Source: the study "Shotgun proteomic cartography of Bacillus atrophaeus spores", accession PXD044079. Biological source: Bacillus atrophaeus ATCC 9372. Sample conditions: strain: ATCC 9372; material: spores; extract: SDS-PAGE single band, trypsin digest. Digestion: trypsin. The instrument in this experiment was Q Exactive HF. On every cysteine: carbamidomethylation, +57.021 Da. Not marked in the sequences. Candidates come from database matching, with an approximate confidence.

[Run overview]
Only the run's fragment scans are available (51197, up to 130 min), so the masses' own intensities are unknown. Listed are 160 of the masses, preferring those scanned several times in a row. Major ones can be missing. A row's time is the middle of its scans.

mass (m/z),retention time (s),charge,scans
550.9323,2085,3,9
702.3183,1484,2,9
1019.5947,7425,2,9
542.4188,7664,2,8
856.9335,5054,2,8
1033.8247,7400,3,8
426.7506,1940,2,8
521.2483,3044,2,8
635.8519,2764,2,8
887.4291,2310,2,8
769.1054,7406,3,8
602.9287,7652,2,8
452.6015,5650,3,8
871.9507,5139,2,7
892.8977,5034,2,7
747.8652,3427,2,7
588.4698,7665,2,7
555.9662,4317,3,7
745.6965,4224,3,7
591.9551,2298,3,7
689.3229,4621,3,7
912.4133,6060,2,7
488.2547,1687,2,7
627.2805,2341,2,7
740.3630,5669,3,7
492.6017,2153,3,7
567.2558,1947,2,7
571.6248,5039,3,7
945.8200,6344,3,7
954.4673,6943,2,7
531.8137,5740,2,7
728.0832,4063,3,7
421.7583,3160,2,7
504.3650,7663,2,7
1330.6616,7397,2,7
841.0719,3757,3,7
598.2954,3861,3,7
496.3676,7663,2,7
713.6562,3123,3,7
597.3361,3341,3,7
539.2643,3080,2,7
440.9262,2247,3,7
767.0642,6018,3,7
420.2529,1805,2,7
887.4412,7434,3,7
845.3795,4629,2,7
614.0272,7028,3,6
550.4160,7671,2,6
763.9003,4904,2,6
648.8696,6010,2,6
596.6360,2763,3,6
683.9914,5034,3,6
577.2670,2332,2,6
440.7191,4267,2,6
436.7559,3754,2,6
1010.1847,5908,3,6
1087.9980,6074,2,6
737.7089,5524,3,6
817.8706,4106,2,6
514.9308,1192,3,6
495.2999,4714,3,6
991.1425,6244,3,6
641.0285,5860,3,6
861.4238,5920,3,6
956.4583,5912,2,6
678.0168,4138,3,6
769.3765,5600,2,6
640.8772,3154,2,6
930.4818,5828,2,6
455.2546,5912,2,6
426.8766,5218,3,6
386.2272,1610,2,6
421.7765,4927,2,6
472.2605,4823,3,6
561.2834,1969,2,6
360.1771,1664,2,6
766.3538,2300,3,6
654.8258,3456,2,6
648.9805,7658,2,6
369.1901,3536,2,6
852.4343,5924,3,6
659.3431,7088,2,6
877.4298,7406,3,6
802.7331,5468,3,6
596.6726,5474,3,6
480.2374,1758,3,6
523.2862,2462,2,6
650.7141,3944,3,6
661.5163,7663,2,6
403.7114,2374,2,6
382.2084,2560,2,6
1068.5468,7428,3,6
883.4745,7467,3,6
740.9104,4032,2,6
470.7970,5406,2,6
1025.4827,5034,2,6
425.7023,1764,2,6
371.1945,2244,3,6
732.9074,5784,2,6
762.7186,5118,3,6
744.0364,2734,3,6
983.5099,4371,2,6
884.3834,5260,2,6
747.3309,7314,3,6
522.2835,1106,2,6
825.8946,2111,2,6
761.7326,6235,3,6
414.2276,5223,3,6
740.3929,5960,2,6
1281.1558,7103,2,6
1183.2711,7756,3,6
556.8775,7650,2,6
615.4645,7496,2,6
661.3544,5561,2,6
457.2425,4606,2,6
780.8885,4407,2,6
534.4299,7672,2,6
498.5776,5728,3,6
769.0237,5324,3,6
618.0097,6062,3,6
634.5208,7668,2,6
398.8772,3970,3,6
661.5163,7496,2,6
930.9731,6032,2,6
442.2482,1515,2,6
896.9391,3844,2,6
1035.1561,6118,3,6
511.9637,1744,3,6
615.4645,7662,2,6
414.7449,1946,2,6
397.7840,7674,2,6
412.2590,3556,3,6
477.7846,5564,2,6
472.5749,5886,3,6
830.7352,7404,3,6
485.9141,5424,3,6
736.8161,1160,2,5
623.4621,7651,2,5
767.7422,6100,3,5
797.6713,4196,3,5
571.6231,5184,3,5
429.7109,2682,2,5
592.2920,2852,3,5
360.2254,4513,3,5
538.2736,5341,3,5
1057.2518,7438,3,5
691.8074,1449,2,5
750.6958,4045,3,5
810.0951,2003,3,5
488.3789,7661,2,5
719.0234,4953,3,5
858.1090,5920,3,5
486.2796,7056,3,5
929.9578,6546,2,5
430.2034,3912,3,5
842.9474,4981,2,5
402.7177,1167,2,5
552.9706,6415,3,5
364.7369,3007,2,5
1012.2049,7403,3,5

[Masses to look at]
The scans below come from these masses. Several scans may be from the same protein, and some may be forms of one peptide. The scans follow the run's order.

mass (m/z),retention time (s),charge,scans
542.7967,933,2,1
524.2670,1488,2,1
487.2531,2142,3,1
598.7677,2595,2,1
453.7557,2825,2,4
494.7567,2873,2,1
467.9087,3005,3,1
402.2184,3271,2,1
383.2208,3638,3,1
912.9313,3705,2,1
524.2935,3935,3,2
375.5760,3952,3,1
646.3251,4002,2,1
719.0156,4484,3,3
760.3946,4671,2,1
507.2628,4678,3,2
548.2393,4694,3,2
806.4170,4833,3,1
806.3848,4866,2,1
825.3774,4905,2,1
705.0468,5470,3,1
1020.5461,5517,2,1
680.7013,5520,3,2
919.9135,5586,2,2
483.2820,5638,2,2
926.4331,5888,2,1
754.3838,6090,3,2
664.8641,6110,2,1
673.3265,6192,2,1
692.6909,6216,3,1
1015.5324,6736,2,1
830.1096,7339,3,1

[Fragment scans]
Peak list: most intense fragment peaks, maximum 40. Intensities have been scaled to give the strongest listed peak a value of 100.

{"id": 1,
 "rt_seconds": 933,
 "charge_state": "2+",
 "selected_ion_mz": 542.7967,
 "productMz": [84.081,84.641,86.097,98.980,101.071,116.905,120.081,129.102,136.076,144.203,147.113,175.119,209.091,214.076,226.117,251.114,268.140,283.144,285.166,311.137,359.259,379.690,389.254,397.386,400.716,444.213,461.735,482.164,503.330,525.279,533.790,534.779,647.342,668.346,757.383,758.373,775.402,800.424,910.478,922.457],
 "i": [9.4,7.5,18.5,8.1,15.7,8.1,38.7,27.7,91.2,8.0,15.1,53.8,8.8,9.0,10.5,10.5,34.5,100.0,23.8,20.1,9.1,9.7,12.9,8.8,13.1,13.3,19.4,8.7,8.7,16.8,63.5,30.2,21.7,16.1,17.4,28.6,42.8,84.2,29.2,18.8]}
Peptide call: QRPATNIER, 90%
From: Spore germination protein (BATR1942_02960, A0ABM5LUP5)
Annotated peaks:
86.097  imm L/I
101.071  a1
175.119  y1
268.140  b2-NH3
285.166  b2
400.716  y7^2
533.790  precursor-H2O^2
668.346  b6
800.424  y7
910.478  b8

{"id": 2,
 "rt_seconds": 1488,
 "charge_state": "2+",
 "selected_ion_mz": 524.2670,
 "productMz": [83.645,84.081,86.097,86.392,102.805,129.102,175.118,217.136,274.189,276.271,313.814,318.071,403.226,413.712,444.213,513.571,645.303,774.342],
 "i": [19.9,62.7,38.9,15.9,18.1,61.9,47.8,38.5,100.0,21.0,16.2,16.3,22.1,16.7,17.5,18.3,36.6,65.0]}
Peptide call: MIREDEVR, 90%
From: Iron-sulfur cluster carrier protein (BATR1942_19385, A0ABN3ZG69)
Annotated peaks:
86.097  imm L/I
175.118  y1
217.136  a2
274.189  y2
403.226  y3
645.303  b5
774.342  b6

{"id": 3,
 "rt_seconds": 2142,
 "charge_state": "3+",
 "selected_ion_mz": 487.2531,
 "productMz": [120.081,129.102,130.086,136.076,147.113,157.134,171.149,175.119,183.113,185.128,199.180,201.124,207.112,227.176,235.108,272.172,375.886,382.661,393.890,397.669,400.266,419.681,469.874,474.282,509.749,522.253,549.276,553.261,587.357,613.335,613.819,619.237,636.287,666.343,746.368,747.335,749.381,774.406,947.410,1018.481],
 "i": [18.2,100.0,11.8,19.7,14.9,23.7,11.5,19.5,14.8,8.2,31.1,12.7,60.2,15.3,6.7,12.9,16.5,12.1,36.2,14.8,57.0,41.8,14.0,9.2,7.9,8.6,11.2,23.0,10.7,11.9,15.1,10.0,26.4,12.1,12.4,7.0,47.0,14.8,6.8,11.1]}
Peptide call: SFKDSTKLDQYK, 90%
From: Alpha-1,4 glucan phosphorylase (BATR1942_13275, A0ABM5M046)
Annotated peaks:
120.081  imm F
129.102  y1-H2O
130.086  y1-NH3
136.076  imm Y
147.113  y1
207.112  a2
235.108  b2
549.276  y9^2
553.261  y4
666.343  y5

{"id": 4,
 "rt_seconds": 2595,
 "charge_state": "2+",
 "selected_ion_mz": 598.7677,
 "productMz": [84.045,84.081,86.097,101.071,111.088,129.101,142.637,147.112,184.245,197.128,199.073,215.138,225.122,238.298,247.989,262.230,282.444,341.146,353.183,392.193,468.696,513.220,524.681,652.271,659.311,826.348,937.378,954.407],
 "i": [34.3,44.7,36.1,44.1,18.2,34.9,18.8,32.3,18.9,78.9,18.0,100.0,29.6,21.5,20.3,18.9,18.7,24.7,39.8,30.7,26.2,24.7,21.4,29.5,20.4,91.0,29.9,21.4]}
Peptide call: EIQSSMENMK, 99%
From: Spore germination protein (BATR1942_02960, A0ABM5LUP5)
Annotated peaks:
84.045  imm E-H2O
84.081  imm K-NH3
86.097  imm L/I
101.071  imm Q
129.101  y1-H2O
147.112  y1
215.138  a2
225.122  b2-H2O
353.183  b3-H2O
392.193  y3
468.696  y8-H2O^2
652.271  y5
826.348  y7
937.378  y8-NH3
954.407  y8

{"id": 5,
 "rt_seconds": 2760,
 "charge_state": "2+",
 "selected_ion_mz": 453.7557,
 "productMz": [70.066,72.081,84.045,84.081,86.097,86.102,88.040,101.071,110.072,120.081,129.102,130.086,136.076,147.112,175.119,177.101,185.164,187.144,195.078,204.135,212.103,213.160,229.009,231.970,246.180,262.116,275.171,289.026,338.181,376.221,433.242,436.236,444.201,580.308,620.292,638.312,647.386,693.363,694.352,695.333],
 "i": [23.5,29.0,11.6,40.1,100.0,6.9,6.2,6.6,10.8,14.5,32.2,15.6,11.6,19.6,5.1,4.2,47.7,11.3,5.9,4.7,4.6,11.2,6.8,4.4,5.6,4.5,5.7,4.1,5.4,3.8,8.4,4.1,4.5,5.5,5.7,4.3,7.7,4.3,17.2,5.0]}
Peptide call: IVNFGTAGK, 99%
From: Lipoprotein component of the germination receptor B (BATR1942_15795, A0ABM5M1Q7)
Annotated peaks:
72.081  imm V
84.081  imm K-NH3
86.097  imm L/I
120.081  imm F
129.102  y1-H2O
130.086  y1-NH3
147.112  y1
185.164  a2
204.135  y2
213.160  b2
275.171  y3
376.221  y4
433.242  y5
580.308  y6
694.352  y7

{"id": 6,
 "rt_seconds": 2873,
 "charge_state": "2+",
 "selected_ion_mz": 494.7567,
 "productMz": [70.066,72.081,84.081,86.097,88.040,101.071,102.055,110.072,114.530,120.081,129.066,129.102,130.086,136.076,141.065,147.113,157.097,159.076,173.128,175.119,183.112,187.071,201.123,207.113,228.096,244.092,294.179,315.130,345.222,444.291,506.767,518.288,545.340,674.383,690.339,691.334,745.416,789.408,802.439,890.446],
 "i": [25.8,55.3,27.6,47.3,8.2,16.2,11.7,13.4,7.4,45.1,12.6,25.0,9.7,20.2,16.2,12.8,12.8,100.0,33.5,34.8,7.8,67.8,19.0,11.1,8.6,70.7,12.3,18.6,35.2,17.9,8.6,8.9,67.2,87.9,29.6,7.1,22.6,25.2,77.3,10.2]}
Peptide call: DAGAETVGLR, 99%
From: Iron-sulfur cluster carrier protein (BATR1942_19385, A0ABN3ZG69)
Annotated peaks:
72.081  imm V
86.097  imm L/I
88.040  a1
101.071  int(AG-CO)
102.055  imm E
129.066  int(AG)
129.102  int(VG-CO)
157.097  int(VG)
159.076  a2
173.128  int(TV-CO)
175.119  y1
183.112  int(TV-H2O)
187.071  b2
201.123  int(TV)
244.092  b3
315.130  b4
345.222  y3
444.291  y4
545.340  y5
674.383  y6
745.416  y7
802.439  y8

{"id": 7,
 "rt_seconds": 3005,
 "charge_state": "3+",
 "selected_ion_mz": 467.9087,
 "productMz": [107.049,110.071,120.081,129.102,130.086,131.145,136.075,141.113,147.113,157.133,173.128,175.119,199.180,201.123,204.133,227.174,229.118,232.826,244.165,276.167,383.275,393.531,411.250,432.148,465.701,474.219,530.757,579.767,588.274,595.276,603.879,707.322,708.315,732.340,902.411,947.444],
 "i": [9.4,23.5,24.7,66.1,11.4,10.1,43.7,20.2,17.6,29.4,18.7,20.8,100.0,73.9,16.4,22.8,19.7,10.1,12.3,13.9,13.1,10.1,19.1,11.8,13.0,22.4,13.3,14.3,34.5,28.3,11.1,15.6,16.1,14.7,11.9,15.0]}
Peptide call: LIDITNHGGYNGK, 99%
From: Lipoprotein component of the germination receptor B (BATR1942_15795, A0ABM5M1Q7)
Annotated peaks:
110.071  imm H
129.102  y1-H2O
130.086  y1-NH3
136.075  imm Y
147.113  y1
199.180  a2
201.123  int(ID-CO)
204.133  y2
227.174  b2
229.118  int(ID)
465.701  y9-NH3^2
474.219  y9^2
530.757  y10^2
579.767  y11-NH3^2
588.274  y11^2
595.276  y6
732.340  y7

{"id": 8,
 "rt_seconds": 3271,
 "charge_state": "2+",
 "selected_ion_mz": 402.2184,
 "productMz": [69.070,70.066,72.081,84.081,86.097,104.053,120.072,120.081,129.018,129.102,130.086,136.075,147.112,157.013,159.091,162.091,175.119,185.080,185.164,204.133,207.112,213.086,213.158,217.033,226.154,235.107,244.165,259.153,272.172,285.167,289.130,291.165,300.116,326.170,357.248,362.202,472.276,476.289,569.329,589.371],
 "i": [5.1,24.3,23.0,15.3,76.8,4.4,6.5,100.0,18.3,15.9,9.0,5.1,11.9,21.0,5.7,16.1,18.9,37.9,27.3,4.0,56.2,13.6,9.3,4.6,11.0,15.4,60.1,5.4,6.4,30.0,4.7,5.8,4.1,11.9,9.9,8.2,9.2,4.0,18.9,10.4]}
Peptide call: FSPDIPK, 99%
From: Integral inner membrane protein (BATR1942_18355, A0ABM5M3C0)
Annotated peaks:
70.066  imm P
84.081  imm K-NH3
86.097  imm L/I
120.081  imm F
129.102  y1-H2O
130.086  y1-NH3
147.112  y1
207.112  a2
213.086  int(PD)
226.154  y2-H2O
235.107  b2
244.165  y2
285.167  y5^2
326.170  int(PDI)
357.248  y3
472.276  y4
569.329  y5

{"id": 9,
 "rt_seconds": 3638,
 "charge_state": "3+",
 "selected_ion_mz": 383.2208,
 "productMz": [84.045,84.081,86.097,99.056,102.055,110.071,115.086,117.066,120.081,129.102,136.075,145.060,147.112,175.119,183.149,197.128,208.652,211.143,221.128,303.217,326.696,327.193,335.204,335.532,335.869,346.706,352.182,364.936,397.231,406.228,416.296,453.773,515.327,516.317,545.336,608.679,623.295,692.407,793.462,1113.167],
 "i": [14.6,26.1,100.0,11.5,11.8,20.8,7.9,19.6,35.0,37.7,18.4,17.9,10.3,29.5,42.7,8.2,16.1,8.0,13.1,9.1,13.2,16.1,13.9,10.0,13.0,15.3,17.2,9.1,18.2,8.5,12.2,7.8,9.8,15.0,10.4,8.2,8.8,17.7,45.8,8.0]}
Peptide call: GSPITFEIKR, 99%
From: Lipoprotein component of the germination receptor B (BATR1942_15795, A0ABM5M1Q7)
Annotated peaks:
84.045  imm E-H2O
84.081  imm K-NH3
86.097  imm L/I
102.055  imm E
117.066  a2
120.081  imm F
145.060  b2
175.119  y1
183.149  int(PI-CO)
208.652  y3^2
211.143  int(PI)
303.217  y2
335.204  y8^3
346.706  y5^2
397.231  y6^2
416.296  y3
453.773  y7^2
545.336  y4
692.407  y5
793.462  y6

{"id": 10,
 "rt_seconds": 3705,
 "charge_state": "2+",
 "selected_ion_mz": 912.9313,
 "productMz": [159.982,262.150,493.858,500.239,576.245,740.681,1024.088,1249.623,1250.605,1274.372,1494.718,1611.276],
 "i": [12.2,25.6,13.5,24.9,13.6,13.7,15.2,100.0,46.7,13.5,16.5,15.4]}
Peptide call: DKSNMPLVNAQSYDSR, 60% / something else, 40%
From: YhbB (BATR1942_02055, A0ABM5LU77), if the peptide is right
Annotated peaks:
262.150  y2
576.245  b5
1249.623  y11
1494.718  y13

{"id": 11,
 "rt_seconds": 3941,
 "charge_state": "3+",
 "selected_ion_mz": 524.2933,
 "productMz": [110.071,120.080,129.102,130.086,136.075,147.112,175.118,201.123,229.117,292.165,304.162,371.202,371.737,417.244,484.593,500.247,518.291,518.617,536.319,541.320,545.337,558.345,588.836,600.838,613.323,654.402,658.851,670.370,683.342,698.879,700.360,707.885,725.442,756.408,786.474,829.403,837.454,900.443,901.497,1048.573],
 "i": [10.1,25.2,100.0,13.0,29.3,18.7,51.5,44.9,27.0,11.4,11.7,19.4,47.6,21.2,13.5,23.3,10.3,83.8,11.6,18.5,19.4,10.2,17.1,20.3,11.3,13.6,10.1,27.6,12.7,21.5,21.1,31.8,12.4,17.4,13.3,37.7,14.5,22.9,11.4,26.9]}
Peptide call: VEYKFDQLKIER as its M+3 isotope, 99%
From: Spore germination protein (BATR1942_02960, A0ABM5LUP5)
Annotated peaks:
120.080  imm F
136.075  imm Y
175.118  y1
201.123  a2
229.117  b2
304.162  y2
417.244  y3
545.337  y4
588.836  y9^2
670.370  y10^2
786.474  y6
901.497  y7
1048.573  y8

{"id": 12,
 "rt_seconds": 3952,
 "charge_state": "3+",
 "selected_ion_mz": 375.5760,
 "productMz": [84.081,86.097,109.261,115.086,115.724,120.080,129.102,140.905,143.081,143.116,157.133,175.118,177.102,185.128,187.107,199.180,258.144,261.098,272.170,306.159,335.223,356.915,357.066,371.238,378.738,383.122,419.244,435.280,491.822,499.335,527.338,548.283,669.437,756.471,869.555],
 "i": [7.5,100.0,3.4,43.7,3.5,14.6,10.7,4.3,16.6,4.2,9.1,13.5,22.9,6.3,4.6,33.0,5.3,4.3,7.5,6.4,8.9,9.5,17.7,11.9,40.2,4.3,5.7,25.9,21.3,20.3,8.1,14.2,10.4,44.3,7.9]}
Peptide call: AALISGIKVPR, 99%
From: Ribose ABC transporter permease (BATR1942_15880, A0ABM5M1Y2)
Annotated peaks:
84.081  imm K-NH3
86.097  imm L/I
115.086  a2
143.081  b2
157.133  int(AL-CO)
175.118  y1
185.128  int(AL)
258.144  int(ISG)
272.170  y2
335.223  y6^2
371.238  y3
378.738  y7^2
435.280  y8^2
491.822  y9^2
499.335  y4
527.338  y10^2
669.437  y6
756.471  y7
869.555  y8

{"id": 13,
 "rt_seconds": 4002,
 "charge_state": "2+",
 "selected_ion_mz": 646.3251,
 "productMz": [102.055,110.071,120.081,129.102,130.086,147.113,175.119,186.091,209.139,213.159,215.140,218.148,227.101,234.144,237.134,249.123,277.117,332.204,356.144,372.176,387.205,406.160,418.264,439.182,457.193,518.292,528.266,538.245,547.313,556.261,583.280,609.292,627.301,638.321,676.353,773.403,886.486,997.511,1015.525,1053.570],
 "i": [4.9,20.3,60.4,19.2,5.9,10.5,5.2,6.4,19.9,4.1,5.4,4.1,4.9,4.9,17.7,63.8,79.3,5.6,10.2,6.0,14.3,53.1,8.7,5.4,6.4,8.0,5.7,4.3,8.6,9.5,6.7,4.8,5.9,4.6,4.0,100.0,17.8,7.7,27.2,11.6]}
Peptide call: FEELPEETVAK, 99%
From: Iron-sulfur cluster carrier protein (BATR1942_19385, A0ABN3ZG69)
Annotated peaks:
102.055  imm E
120.081  imm F
129.102  y1-H2O
130.086  y1-NH3
147.113  y1
218.148  y2
227.101  int(PE)
249.123  a2
277.117  b2
356.144  int(PEE)
372.176  int(EEL)
387.205  y7^2
406.160  b3
418.264  y4
457.193  int(PEET)
547.313  y5
556.261  int(PEETV)
627.301  int(PEETVA)
676.353  y6
773.403  y7
886.486  y8
997.511  y9-H2O
1015.525  y9

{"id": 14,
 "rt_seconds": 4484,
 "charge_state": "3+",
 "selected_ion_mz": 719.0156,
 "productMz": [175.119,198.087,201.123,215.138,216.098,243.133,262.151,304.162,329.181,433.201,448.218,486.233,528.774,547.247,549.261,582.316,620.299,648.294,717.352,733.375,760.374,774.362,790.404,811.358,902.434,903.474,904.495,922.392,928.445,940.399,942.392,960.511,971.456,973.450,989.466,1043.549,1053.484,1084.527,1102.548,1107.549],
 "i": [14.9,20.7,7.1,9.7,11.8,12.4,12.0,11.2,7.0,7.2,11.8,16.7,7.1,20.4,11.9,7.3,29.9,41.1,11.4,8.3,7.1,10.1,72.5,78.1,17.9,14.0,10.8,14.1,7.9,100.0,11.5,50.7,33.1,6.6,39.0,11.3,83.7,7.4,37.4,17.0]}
Peptide call: KPAGFSEGQSIIEYTNEER, 99%
From: YhbB (BATR1942_02055, A0ABM5LU77)
Annotated peaks:
175.119  y1
198.087  int(QS-H2O)
201.123  int(SI)
215.138  int(IE-CO)
216.098  int(QS)
243.133  int(IE)
304.162  y2
329.181  int(QSI)
433.201  y3
486.233  b10-H2O^2
547.247  y4
648.294  y5
717.352  b7
811.358  y6
902.434  b9
922.392  y7-H2O
940.399  y7
971.456  b10-H2O
989.466  b10
1053.484  y8
1102.548  b11

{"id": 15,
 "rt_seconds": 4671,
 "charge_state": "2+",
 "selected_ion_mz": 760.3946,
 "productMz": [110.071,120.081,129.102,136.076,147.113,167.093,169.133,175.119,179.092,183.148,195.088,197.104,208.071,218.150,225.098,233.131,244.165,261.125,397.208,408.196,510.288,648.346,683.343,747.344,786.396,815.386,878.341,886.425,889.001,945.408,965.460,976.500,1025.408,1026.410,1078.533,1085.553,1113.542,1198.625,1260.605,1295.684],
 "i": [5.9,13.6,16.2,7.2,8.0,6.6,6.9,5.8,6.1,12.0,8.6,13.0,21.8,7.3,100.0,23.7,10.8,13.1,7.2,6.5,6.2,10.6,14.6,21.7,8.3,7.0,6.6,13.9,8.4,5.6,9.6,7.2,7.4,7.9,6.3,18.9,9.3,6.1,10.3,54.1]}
Peptide call: SHPIGEIYYEIAK, 99%
From: Iron-sulfur cluster carrier protein (BATR1942_19385, A0ABN3ZG69)
Annotated peaks:
110.071  imm H
129.102  y1-H2O
136.076  imm Y
147.113  y1
197.104  a2
218.150  y2
225.098  b2
397.208  int(PIGE)
510.288  int(PIGEI)
648.346  y11^2
786.396  y6
1085.553  y9
1198.625  y10
1295.684  y11

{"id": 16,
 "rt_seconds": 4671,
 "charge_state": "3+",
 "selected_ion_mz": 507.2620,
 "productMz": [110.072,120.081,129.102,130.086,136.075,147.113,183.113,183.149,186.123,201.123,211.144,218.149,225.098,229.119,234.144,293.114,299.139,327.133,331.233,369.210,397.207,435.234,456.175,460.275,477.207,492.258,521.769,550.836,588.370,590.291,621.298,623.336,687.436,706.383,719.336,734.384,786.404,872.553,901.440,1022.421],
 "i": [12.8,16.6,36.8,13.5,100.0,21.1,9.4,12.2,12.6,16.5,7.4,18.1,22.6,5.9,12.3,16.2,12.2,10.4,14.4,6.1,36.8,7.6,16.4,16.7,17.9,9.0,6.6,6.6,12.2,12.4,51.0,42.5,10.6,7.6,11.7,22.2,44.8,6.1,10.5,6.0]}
The same neutral mass as scan 15, at another charge and at about the same time. Shared peaks include that scan's b2, y1, y2 and y6.
Peptide call: SHPIGEIYYEIAK, 90%
From: Iron-sulfur cluster carrier protein (BATR1942_19385, A0ABN3ZG69)
Annotated peaks:
110.072  imm H
129.102  y1-H2O
130.086  y1-NH3
136.075  imm Y
147.113  y1
183.149  int(PI-CO)
201.123  y2-NH3
211.144  int(PI)
218.149  y2
225.098  b2
293.114  int(YE)
299.139  int(YY-CO)
327.133  int(YY)
331.233  y3
397.207  int(PIGE)
435.234  b4
456.175  int(YYE)
460.275  y4
492.258  b5
621.298  b6
623.336  y5
706.383  a7
734.384  b7
786.404  y6

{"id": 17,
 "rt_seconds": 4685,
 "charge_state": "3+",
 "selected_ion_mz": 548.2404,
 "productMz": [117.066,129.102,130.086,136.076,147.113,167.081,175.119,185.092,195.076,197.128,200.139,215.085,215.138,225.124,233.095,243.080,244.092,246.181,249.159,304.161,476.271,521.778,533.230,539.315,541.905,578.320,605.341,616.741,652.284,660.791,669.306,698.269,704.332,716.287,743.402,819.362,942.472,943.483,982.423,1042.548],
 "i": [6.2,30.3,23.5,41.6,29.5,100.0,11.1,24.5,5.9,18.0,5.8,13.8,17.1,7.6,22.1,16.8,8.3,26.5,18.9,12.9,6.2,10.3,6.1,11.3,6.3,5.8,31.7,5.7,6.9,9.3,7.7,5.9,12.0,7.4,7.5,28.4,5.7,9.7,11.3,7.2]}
Peptide call: no peptide assigned

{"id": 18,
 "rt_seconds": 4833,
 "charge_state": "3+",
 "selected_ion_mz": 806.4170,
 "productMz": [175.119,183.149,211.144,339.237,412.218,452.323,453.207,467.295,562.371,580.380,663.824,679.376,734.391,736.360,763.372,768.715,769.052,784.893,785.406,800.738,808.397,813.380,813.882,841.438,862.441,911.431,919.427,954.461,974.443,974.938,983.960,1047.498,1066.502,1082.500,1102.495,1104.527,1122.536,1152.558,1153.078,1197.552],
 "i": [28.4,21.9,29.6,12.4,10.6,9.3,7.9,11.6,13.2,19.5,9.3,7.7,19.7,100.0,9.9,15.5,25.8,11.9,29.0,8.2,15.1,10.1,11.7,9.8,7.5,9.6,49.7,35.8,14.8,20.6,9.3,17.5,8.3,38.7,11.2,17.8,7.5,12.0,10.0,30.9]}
Peptide call: IPLKQPDWNKDQFAPSVYDR, 99%
From: Iron-sulfur cluster carrier protein (BATR1942_19385, A0ABN3ZG69)
Annotated peaks:
175.119  y1
183.149  a2
211.144  b2
339.237  int(PLK)
452.323  b4
453.207  y3
467.295  int(PLKQ)
562.371  b5-H2O
580.380  b5
679.376  int(PLKQPD)
736.360  y6
768.715  y19^3
769.052  y19^3 isotope
800.738  precursor-NH3^3
813.380  y13^2
813.882  y13^2 isotope
841.438  b14^2
919.427  y15^2
954.461  y8
974.443  y16-H2O^2
974.938  y16-NH3^2
1047.498  y17^2
1197.552  y10

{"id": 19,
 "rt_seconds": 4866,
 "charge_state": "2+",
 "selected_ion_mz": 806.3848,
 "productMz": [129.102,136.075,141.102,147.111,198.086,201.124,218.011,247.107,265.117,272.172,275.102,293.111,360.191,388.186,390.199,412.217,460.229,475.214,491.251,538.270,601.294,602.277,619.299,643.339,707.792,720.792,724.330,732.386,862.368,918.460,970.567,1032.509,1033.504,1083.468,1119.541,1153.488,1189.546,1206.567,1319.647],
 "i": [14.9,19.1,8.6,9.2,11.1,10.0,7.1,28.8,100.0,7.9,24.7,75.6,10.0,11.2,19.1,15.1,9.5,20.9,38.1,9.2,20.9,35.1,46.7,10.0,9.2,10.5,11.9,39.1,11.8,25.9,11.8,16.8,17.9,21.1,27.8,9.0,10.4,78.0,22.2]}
Peptide call: EYISSNWIQTNEK, 99%
From: Alpha-1,4 glucan phosphorylase (BATR1942_13275, A0ABM5M046)
Annotated peaks:
129.102  y1-H2O
136.075  imm Y
147.111  y1
201.124  int(IS)
265.117  a2
275.102  b2-H2O
293.111  b2
388.186  b3-H2O
390.199  y3
475.214  b4-H2O
491.251  y4
601.294  y5-H2O
602.277  y5-NH3
619.299  y5
732.386  y6
862.368  b7-H2O
918.460  y7
1032.509  y8
1033.504  y8 isotope
1119.541  y9
1189.546  y10-NH3
1206.567  y10
1319.647  y11

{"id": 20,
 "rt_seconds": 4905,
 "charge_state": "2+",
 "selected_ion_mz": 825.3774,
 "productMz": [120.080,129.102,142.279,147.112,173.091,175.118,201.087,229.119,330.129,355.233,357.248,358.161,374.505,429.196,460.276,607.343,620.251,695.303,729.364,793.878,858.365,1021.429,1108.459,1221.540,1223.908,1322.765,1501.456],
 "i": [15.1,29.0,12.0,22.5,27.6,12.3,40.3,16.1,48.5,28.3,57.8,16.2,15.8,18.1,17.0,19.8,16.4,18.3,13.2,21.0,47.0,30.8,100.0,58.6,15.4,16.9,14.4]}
Peptide call: AEEVLSYYENGGYR, 99%
From: Alpha-1,4 glucan phosphorylase (BATR1942_13275, A0ABM5M046)
Annotated peaks:
173.091  a2
175.118  y1
201.087  b2
229.119  int(EV)
330.129  b3
429.196  b4
695.303  y6
858.365  y7
1021.429  y8
1108.459  y9
1221.540  y10

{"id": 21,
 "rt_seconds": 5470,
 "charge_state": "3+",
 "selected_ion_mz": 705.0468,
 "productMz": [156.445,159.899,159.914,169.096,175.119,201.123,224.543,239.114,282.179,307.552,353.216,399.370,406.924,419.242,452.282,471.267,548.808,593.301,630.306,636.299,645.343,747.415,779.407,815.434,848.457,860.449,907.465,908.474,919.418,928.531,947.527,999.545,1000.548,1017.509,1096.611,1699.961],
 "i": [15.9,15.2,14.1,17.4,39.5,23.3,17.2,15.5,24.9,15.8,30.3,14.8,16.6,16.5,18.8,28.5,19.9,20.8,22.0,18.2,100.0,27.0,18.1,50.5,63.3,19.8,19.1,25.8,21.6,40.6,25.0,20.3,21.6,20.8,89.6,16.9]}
Peptide call: VSIHINDTHPALAVPELMR, 90%
From: Alpha-1,4 glucan phosphorylase (BATR1942_13275, A0ABM5M046)
Annotated peaks:
169.096  b2-H2O
175.119  y1
201.123  int(SI)
239.114  int(TH)
282.179  b3-H2O
353.216  int(PALA)
419.242  y3
452.282  int(PALAV)
548.808  y10^2
593.301  b11^2
645.343  y5
779.407  b7
815.434  y7
907.465  y16^2
928.531  y8
1017.509  b9
1096.611  y10

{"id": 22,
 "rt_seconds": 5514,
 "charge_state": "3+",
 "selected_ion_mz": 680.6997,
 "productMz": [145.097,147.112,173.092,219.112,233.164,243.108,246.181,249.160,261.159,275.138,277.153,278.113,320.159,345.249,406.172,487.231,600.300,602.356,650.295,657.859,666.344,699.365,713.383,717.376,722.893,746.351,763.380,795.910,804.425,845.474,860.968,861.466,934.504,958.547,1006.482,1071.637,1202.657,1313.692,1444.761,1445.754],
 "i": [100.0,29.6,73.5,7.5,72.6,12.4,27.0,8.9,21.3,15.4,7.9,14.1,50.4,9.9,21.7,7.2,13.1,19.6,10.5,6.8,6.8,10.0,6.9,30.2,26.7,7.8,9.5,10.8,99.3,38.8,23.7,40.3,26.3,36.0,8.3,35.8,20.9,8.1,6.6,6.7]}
Peptide call: TAFIYNQMLIKDQEVVK, 99%
From: YhbB (BATR1942_02055, A0ABM5LU77)
Annotated peaks:
145.097  a2
147.112  y1
173.092  b2
219.112  int(AF)
233.164  int(FI-CO)
243.108  int(NQ)
246.181  y2
249.160  int(IY-CO)
261.159  int(FI)
277.153  int(IY)
278.113  int(YN)
320.159  b3
345.249  y3
406.172  int(YNQ)
487.231  int(NQML)
699.365  y6-H2O
717.376  y6
722.893  y12^2
795.910  y13-NH3^2
804.425  y13^2
845.474  y7
860.968  y14^2
861.466  y14^2 isotope
934.504  y15^2
958.547  y8
1071.637  y9

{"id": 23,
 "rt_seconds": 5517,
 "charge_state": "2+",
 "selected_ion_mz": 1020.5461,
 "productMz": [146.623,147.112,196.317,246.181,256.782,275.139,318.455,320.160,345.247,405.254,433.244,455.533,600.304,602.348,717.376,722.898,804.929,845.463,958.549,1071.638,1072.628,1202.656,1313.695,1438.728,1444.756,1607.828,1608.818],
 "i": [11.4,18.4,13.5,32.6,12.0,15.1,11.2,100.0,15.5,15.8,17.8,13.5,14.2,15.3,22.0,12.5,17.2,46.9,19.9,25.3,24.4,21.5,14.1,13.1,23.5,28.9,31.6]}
Same neutral mass as scan 22, at another charge and at about the same time. Recurring here: that scan's y1, y2, y3, y6, y7, y8, y9 and y12^2.
Peptide call: TAFIYNQMLIKDQEVVK, 99%
From: YhbB (BATR1942_02055, A0ABM5LU77)
Annotated peaks:
147.112  y1
246.181  y2
320.160  b3
345.247  y3
433.244  b4
602.348  y5
717.376  y6
722.898  y12^2
845.463  y7
958.549  y8
1071.638  y9
1313.695  y11-NH3
1438.728  b12
1444.756  y12
1607.828  y13
1608.818  y13 isotope

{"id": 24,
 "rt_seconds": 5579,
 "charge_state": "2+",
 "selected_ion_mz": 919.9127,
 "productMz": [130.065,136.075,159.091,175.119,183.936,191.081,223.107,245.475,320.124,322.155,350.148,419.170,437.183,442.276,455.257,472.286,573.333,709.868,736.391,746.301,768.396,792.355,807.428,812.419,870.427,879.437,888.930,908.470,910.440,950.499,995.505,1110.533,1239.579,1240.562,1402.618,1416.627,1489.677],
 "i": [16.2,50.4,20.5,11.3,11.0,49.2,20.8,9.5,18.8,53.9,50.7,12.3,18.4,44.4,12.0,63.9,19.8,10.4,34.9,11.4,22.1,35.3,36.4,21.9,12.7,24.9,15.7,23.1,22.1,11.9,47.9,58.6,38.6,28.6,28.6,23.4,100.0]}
Peptide call: YWSYEDSTAYTPSIR, 99%
From: YhbB (BATR1942_02055, A0ABM5LU77)
Annotated peaks:
136.075  imm Y
159.091  imm W
175.119  y1
322.155  a2
350.148  b2
419.170  b3-H2O
437.183  b3
455.257  y4-NH3
472.286  y4
573.333  y5
736.391  y6
807.428  y7
908.470  y8
995.505  y9
1110.533  y10
1239.579  y11
1489.677  y13

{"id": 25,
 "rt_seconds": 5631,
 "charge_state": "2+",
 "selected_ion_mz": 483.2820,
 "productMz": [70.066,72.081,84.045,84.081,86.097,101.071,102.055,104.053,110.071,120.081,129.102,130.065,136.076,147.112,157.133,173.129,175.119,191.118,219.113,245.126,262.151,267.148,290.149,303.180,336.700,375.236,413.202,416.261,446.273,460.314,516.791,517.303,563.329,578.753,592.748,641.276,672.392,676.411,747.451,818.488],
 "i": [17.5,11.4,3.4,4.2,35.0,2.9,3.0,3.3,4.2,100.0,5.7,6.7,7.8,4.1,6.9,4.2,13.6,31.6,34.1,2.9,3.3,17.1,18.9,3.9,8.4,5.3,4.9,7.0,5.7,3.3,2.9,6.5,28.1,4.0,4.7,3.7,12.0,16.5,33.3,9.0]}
Peptide call: FAALFLQR, 99%
From: Alpha-1,4 glucan phosphorylase (BATR1942_13275, A0ABM5M046)
Annotated peaks:
84.045  imm Q-NH3
86.097  imm L/I
101.071  imm Q
120.081  imm F
175.119  y1
191.118  a2
219.113  b2
290.149  b3
303.180  y2
416.261  y3
563.329  y4
676.411  y5
747.451  y6
818.488  y7

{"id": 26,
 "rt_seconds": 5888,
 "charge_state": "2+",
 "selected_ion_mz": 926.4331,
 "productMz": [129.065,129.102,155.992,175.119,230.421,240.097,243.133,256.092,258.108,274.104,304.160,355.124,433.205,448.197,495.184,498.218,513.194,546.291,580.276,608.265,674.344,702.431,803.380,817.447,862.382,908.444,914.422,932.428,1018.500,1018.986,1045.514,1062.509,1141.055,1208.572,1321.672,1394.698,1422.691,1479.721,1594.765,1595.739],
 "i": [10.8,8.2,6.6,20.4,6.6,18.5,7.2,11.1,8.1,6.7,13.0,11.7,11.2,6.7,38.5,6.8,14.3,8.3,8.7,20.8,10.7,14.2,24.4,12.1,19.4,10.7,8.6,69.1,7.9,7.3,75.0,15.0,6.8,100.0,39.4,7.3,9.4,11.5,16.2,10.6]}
Peptide call: EQDGTLYIEEQIEER, 99%
From: YhbB (BATR1942_02055, A0ABM5LU77)
Annotated peaks:
175.119  y1
240.097  b2-H2O
243.133  int(IE)
256.092  int(DGT-H2O)
258.108  b2
274.104  int(DGT)
304.160  y2
355.124  b3-H2O
433.205  y3
513.194  b5-H2O
546.291  y4
674.344  y5
803.380  y6
914.422  y7-H2O
932.428  y7
1045.514  y8
1208.572  y9
1321.672  y10
1422.691  y11
1479.721  y12
1594.765  y13

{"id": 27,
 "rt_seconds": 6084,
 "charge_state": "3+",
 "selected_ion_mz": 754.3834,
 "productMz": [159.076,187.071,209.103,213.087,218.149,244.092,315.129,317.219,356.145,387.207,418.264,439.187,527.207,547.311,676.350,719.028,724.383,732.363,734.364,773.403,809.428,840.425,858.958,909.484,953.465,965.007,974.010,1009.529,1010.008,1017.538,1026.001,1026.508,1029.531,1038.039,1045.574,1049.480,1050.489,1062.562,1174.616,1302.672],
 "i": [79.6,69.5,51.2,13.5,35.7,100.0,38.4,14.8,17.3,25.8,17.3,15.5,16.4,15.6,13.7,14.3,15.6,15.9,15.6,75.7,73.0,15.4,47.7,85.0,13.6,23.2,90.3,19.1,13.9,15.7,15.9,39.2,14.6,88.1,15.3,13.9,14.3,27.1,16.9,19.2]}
Against scan 13, this peptide measures about 969.49 Da heavier. Recurring here: that scan's y2, y4, y5, y6, y7 and y7^2.
Peptide call: DAGAETVGLRFEELPEETVAK, 99%
From: Iron-sulfur cluster carrier protein (BATR1942_19385, A0ABN3ZG69)
Annotated peaks:
159.076  a2
187.071  b2
218.149  y2
244.092  b3
315.129  b4
317.219  y3
356.145  int(PEE)
387.207  y7^2
418.264  y4
527.207  b6-H2O
547.311  y5
676.350  y6
724.383  y12^2
773.403  y7
809.428  y14^2
858.958  y15^2
909.484  y16^2
953.465  b10-NH3
965.007  y17-H2O^2
974.010  y17^2
1009.529  y18^2
1029.531  y19-NH3^2
1038.039  y19^2

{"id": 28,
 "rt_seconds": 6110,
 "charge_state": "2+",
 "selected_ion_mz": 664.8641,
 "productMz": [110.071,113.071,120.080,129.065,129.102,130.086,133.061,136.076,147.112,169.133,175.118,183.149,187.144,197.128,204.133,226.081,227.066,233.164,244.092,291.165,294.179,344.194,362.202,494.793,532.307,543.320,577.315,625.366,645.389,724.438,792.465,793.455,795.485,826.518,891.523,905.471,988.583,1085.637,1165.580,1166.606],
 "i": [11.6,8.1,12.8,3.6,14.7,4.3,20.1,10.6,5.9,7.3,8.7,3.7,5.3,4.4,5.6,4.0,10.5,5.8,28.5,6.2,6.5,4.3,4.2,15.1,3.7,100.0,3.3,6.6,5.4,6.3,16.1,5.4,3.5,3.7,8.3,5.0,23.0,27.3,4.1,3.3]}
Peptide call: DQPPVFLAVASGK, 99%
From: Iron-sulfur cluster carrier protein (BATR1942_19385, A0ABN3ZG69)
Annotated peaks:
120.080  imm F
129.102  y1-H2O
130.086  y1-NH3
147.112  y1
169.133  int(PV-CO)
197.128  int(PV)
204.133  y2
226.081  b2-H2O
227.066  b2-NH3
244.092  b2
291.165  y3
294.179  int(PPV)
344.194  y4-H2O
362.202  y4
494.793  y10^2
532.307  y6
543.320  y11^2
625.366  int(PPVFLA)
645.389  y7
792.465  y8
891.523  y9
988.583  y10
1085.637  y11
1165.580  b12-NH3

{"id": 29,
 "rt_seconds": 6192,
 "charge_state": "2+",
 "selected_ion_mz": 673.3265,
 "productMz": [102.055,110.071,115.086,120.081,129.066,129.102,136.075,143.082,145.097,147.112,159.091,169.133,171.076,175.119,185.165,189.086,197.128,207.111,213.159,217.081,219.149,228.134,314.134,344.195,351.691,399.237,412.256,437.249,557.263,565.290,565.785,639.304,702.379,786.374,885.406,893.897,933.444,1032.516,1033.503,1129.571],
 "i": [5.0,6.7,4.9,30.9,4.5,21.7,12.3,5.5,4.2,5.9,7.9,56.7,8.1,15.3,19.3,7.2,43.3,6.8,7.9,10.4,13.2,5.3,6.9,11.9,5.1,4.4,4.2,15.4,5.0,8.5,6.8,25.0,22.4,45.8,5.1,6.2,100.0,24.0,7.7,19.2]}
Peptide call: TDPVFFSDYVR, 99%
From: Lipoprotein component of the germination receptor B (BATR1942_15795, A0ABM5M1Q7)
Annotated peaks:
120.081  imm F
136.075  imm Y
169.133  int(PV-CO)
175.119  y1
189.086  a2
197.128  int(PV)
217.081  b2
314.134  b3
344.195  int(PVF)
437.249  y3
565.290  y9^2
639.304  y5
786.374  y6
933.444  y7
1032.516  y8
1129.571  y9

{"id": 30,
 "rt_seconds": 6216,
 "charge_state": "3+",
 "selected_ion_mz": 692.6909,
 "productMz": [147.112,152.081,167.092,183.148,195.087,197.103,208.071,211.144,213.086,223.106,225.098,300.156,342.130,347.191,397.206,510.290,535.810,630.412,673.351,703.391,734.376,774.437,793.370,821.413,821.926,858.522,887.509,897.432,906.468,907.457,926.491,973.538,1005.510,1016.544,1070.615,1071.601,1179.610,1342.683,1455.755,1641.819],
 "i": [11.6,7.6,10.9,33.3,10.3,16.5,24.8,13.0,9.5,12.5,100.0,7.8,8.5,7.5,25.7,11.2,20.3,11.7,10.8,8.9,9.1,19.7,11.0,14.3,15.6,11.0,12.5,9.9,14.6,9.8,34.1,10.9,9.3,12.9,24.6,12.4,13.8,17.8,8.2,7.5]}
Compared with scan 15, this peptide measures about 556.28 Da heavier. The peaks in common include scan 15's b2 and y1. Shifted by that mass, divided by the ion's charge: scan 15's y2 to 774.437 (y7 here), y6 to 1342.683 (y11 here), y9 to 1641.819 (y14 here), y11^2 to 926.491 (y16^2 here).
Peptide call: SHPIGEIYYEIAKEVAEK, 99%
From: Iron-sulfur cluster carrier protein (BATR1942_19385, A0ABN3ZG69)
Annotated peaks:
147.112  y1
183.148  int(PI-CO)
197.103  a2
211.144  int(PI)
225.098  b2
347.191  y3
397.206  int(PIGE)
510.290  int(PIGEI)
673.351  int(PIGEIY)
703.391  y6
734.376  b7
774.437  y7
821.413  y14^2
887.509  y8
897.432  b8
926.491  y16^2
1016.544  y9
1179.610  y10
1342.683  y11
1455.755  y12
1641.819  y14

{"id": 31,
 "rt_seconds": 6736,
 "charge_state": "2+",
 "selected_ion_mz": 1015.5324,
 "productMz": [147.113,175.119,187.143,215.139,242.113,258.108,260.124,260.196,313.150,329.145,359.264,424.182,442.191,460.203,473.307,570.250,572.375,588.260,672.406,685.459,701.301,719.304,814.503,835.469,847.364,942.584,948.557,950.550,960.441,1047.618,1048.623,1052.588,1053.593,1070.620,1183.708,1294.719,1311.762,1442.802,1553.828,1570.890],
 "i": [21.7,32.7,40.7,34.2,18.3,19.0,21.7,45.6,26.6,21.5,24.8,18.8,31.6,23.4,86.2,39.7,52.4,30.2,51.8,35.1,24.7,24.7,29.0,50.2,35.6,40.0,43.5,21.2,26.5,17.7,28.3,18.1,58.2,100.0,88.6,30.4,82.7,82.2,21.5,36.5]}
Peptide call: TGTAEQMQIQQEIVNVLK, 99%
From: Iron-sulfur cluster carrier protein (BATR1942_19385, A0ABN3ZG69)
Annotated peaks:
147.113  y1
242.113  b3-H2O
258.108  int(EQ)
260.124  b3
260.196  y2
313.150  b4-H2O
329.145  int(AEQ)
359.264  y3
442.191  b5-H2O
460.203  b5
473.307  y4
570.250  b6-H2O
572.375  y5
588.260  b6
685.459  y6
719.304  b7
814.503  y7
847.364  b8
960.441  b9
1053.593  y9-NH3
1070.620  y9
1183.708  y10
1311.762  y11
1442.802  y12
1553.828  y13-NH3

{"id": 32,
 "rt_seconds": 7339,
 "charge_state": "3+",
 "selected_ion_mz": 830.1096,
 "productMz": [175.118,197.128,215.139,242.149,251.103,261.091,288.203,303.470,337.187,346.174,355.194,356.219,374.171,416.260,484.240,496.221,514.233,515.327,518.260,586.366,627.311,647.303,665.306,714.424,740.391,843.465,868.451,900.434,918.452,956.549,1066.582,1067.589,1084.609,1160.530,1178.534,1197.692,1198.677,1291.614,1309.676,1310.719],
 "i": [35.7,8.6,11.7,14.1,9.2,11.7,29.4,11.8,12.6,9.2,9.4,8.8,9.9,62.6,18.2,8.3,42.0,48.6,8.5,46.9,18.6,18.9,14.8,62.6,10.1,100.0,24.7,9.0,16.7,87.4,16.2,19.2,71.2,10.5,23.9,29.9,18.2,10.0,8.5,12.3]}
Peptide call: YSLTAEPGVMELLQLEQAVQIR, 99%
From: YicC family protein (BATR1942_05625, A0ABN3Z9C6)
Annotated peaks:
175.118  y1
197.128  int(LT-H2O)
215.139  int(LT)
242.149  int(LQ)
251.103  b2
261.091  int(ME)
288.203  y2
346.174  b3-H2O
356.219  int(ELL)
374.171  int(MEL)
416.260  y3
514.233  int(PGVME)
515.327  y4
518.260  b5-H2O
586.366  y5
627.311  int(PGVMEL)
647.303  b6-H2O
665.306  b6
714.424  y6
843.465  y7
900.434  b9-H2O
918.452  b9
956.549  y8
1067.589  y9-NH3
1084.609  y9
1160.530  b11-H2O
1178.534  b11
1197.692  y10
1291.614  b12

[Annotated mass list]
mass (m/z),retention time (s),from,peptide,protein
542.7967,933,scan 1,QRPATNIER,Spore germination protein (A0ABM5LUP5)
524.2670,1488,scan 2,MIREDEVR,Iron-sulfur cluster carrier protein (A0ABN3ZG69)
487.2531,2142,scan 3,SFKDSTKLDQYK,"Alpha-1,4 glucan phosphorylase (A0ABM5M046)"
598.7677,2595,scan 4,EIQSSMENMK,Spore germination protein (A0ABM5LUP5)
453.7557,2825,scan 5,IVNFGTAGK,Lipoprotein component of the germination receptor B (A0ABM5M1Q7)
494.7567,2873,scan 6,DAGAETVGLR,Iron-sulfur cluster carrier protein (A0ABN3ZG69)
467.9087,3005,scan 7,LIDITNHGGYNGK,Lipoprotein component of the germination receptor B (A0ABM5M1Q7)
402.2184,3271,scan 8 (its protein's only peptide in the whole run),FSPDIPK,Integral inner membrane protein (A0ABM5M3C0) (rests on one peptide)
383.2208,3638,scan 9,GSPITFEIKR,Lipoprotein component of the germination receptor B (A0ABM5M1Q7)
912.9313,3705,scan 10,DKSNMPLVNAQSYDSR (uncertain),"YhbB (A0ABM5LU77), if the peptide is right"
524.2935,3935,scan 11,VEYKFDQLKIER as its M+3 isotope,Spore germination protein (A0ABM5LUP5)
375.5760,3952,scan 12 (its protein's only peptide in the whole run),AALISGIKVPR,Ribose ABC transporter permease (A0ABM5M1Y2) (rests on one peptide)
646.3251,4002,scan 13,FEELPEETVAK,Iron-sulfur cluster carrier protein (A0ABN3ZG69)
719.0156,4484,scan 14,KPAGFSEGQSIIEYTNEER,YhbB (A0ABM5LU77)
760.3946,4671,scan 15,SHPIGEIYYEIAK,Iron-sulfur cluster carrier protein (A0ABN3ZG69)
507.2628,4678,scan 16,SHPIGEIYYEIAK,Iron-sulfur cluster carrier protein (A0ABN3ZG69)
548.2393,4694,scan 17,unknown,-
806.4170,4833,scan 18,IPLKQPDWNKDQFAPSVYDR,Iron-sulfur cluster carrier protein (A0ABN3ZG69)
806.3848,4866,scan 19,EYISSNWIQTNEK,"Alpha-1,4 glucan phosphorylase (A0ABM5M046)"
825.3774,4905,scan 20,AEEVLSYYENGGYR,"Alpha-1,4 glucan phosphorylase (A0ABM5M046)"
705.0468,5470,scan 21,VSIHINDTHPALAVPELMR,"Alpha-1,4 glucan phosphorylase (A0ABM5M046)"
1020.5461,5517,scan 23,TAFIYNQMLIKDQEVVK,YhbB (A0ABM5LU77)
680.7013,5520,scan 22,TAFIYNQMLIKDQEVVK,YhbB (A0ABM5LU77)
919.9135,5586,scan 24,YWSYEDSTAYTPSIR,YhbB (A0ABM5LU77)
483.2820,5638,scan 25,FAALFLQR,"Alpha-1,4 glucan phosphorylase (A0ABM5M046)"
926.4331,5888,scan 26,EQDGTLYIEEQIEER,YhbB (A0ABM5LU77)
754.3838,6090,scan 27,DAGAETVGLRFEELPEETVAK,Iron-sulfur cluster carrier protein (A0ABN3ZG69)
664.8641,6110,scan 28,DQPPVFLAVASGK,Iron-sulfur cluster carrier protein (A0ABN3ZG69)
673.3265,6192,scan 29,TDPVFFSDYVR,Lipoprotein component of the germination receptor B (A0ABM5M1Q7)
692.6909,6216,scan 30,SHPIGEIYYEIAKEVAEK,Iron-sulfur cluster carrier protein (A0ABN3ZG69)
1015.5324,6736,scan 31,TGTAEQMQIQQEIVNVLK,Iron-sulfur cluster carrier protein (A0ABN3ZG69)
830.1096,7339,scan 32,YSLTAEPGVMELLQLEQAVQIR,YicC family protein (A0ABN3Z9C6)

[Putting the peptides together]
- Scans 1, 4 and 11: 3 peptides of Spore germination protein (BATR1942_02960, A0ABM5LUP5). These scans cover residues 33-63 of its 205 residues.
- Scans 2, 6, 13, 15, 16, 18, 27, 28, 30 and 31: 9 peptides of Iron-sulfur cluster carrier protein (BATR1942_19385, A0ABN3ZG69). These scans cover residues 1-8, 50-88, 103-115 and 310-347 of its 352 residues.
- Scans 3, 19, 20, 21 and 25: 5 peptides of Alpha-1,4 glucan phosphorylase (BATR1942_13275, A0ABM5M046). These scans cover residues 8-15, 23-34, 42-54, 302-320 and 681-694 of its 798 residues.
- Scans 5, 7, 9 and 29: 4 peptides of Lipoprotein component of the germination receptor B (BATR1942_15795, A0ABM5M1Q7). These scans cover residues 157-169, 246-255, 325-335 and 366-374 of its 374 residues.
- Scans 14, 22, 23, 24 and 26: 4 peptides of YhbB (BATR1942_02055, A0ABM5LU77). These scans cover residues 99-149 and 293-307 of its 320 residues. Scan 10 may belong here too.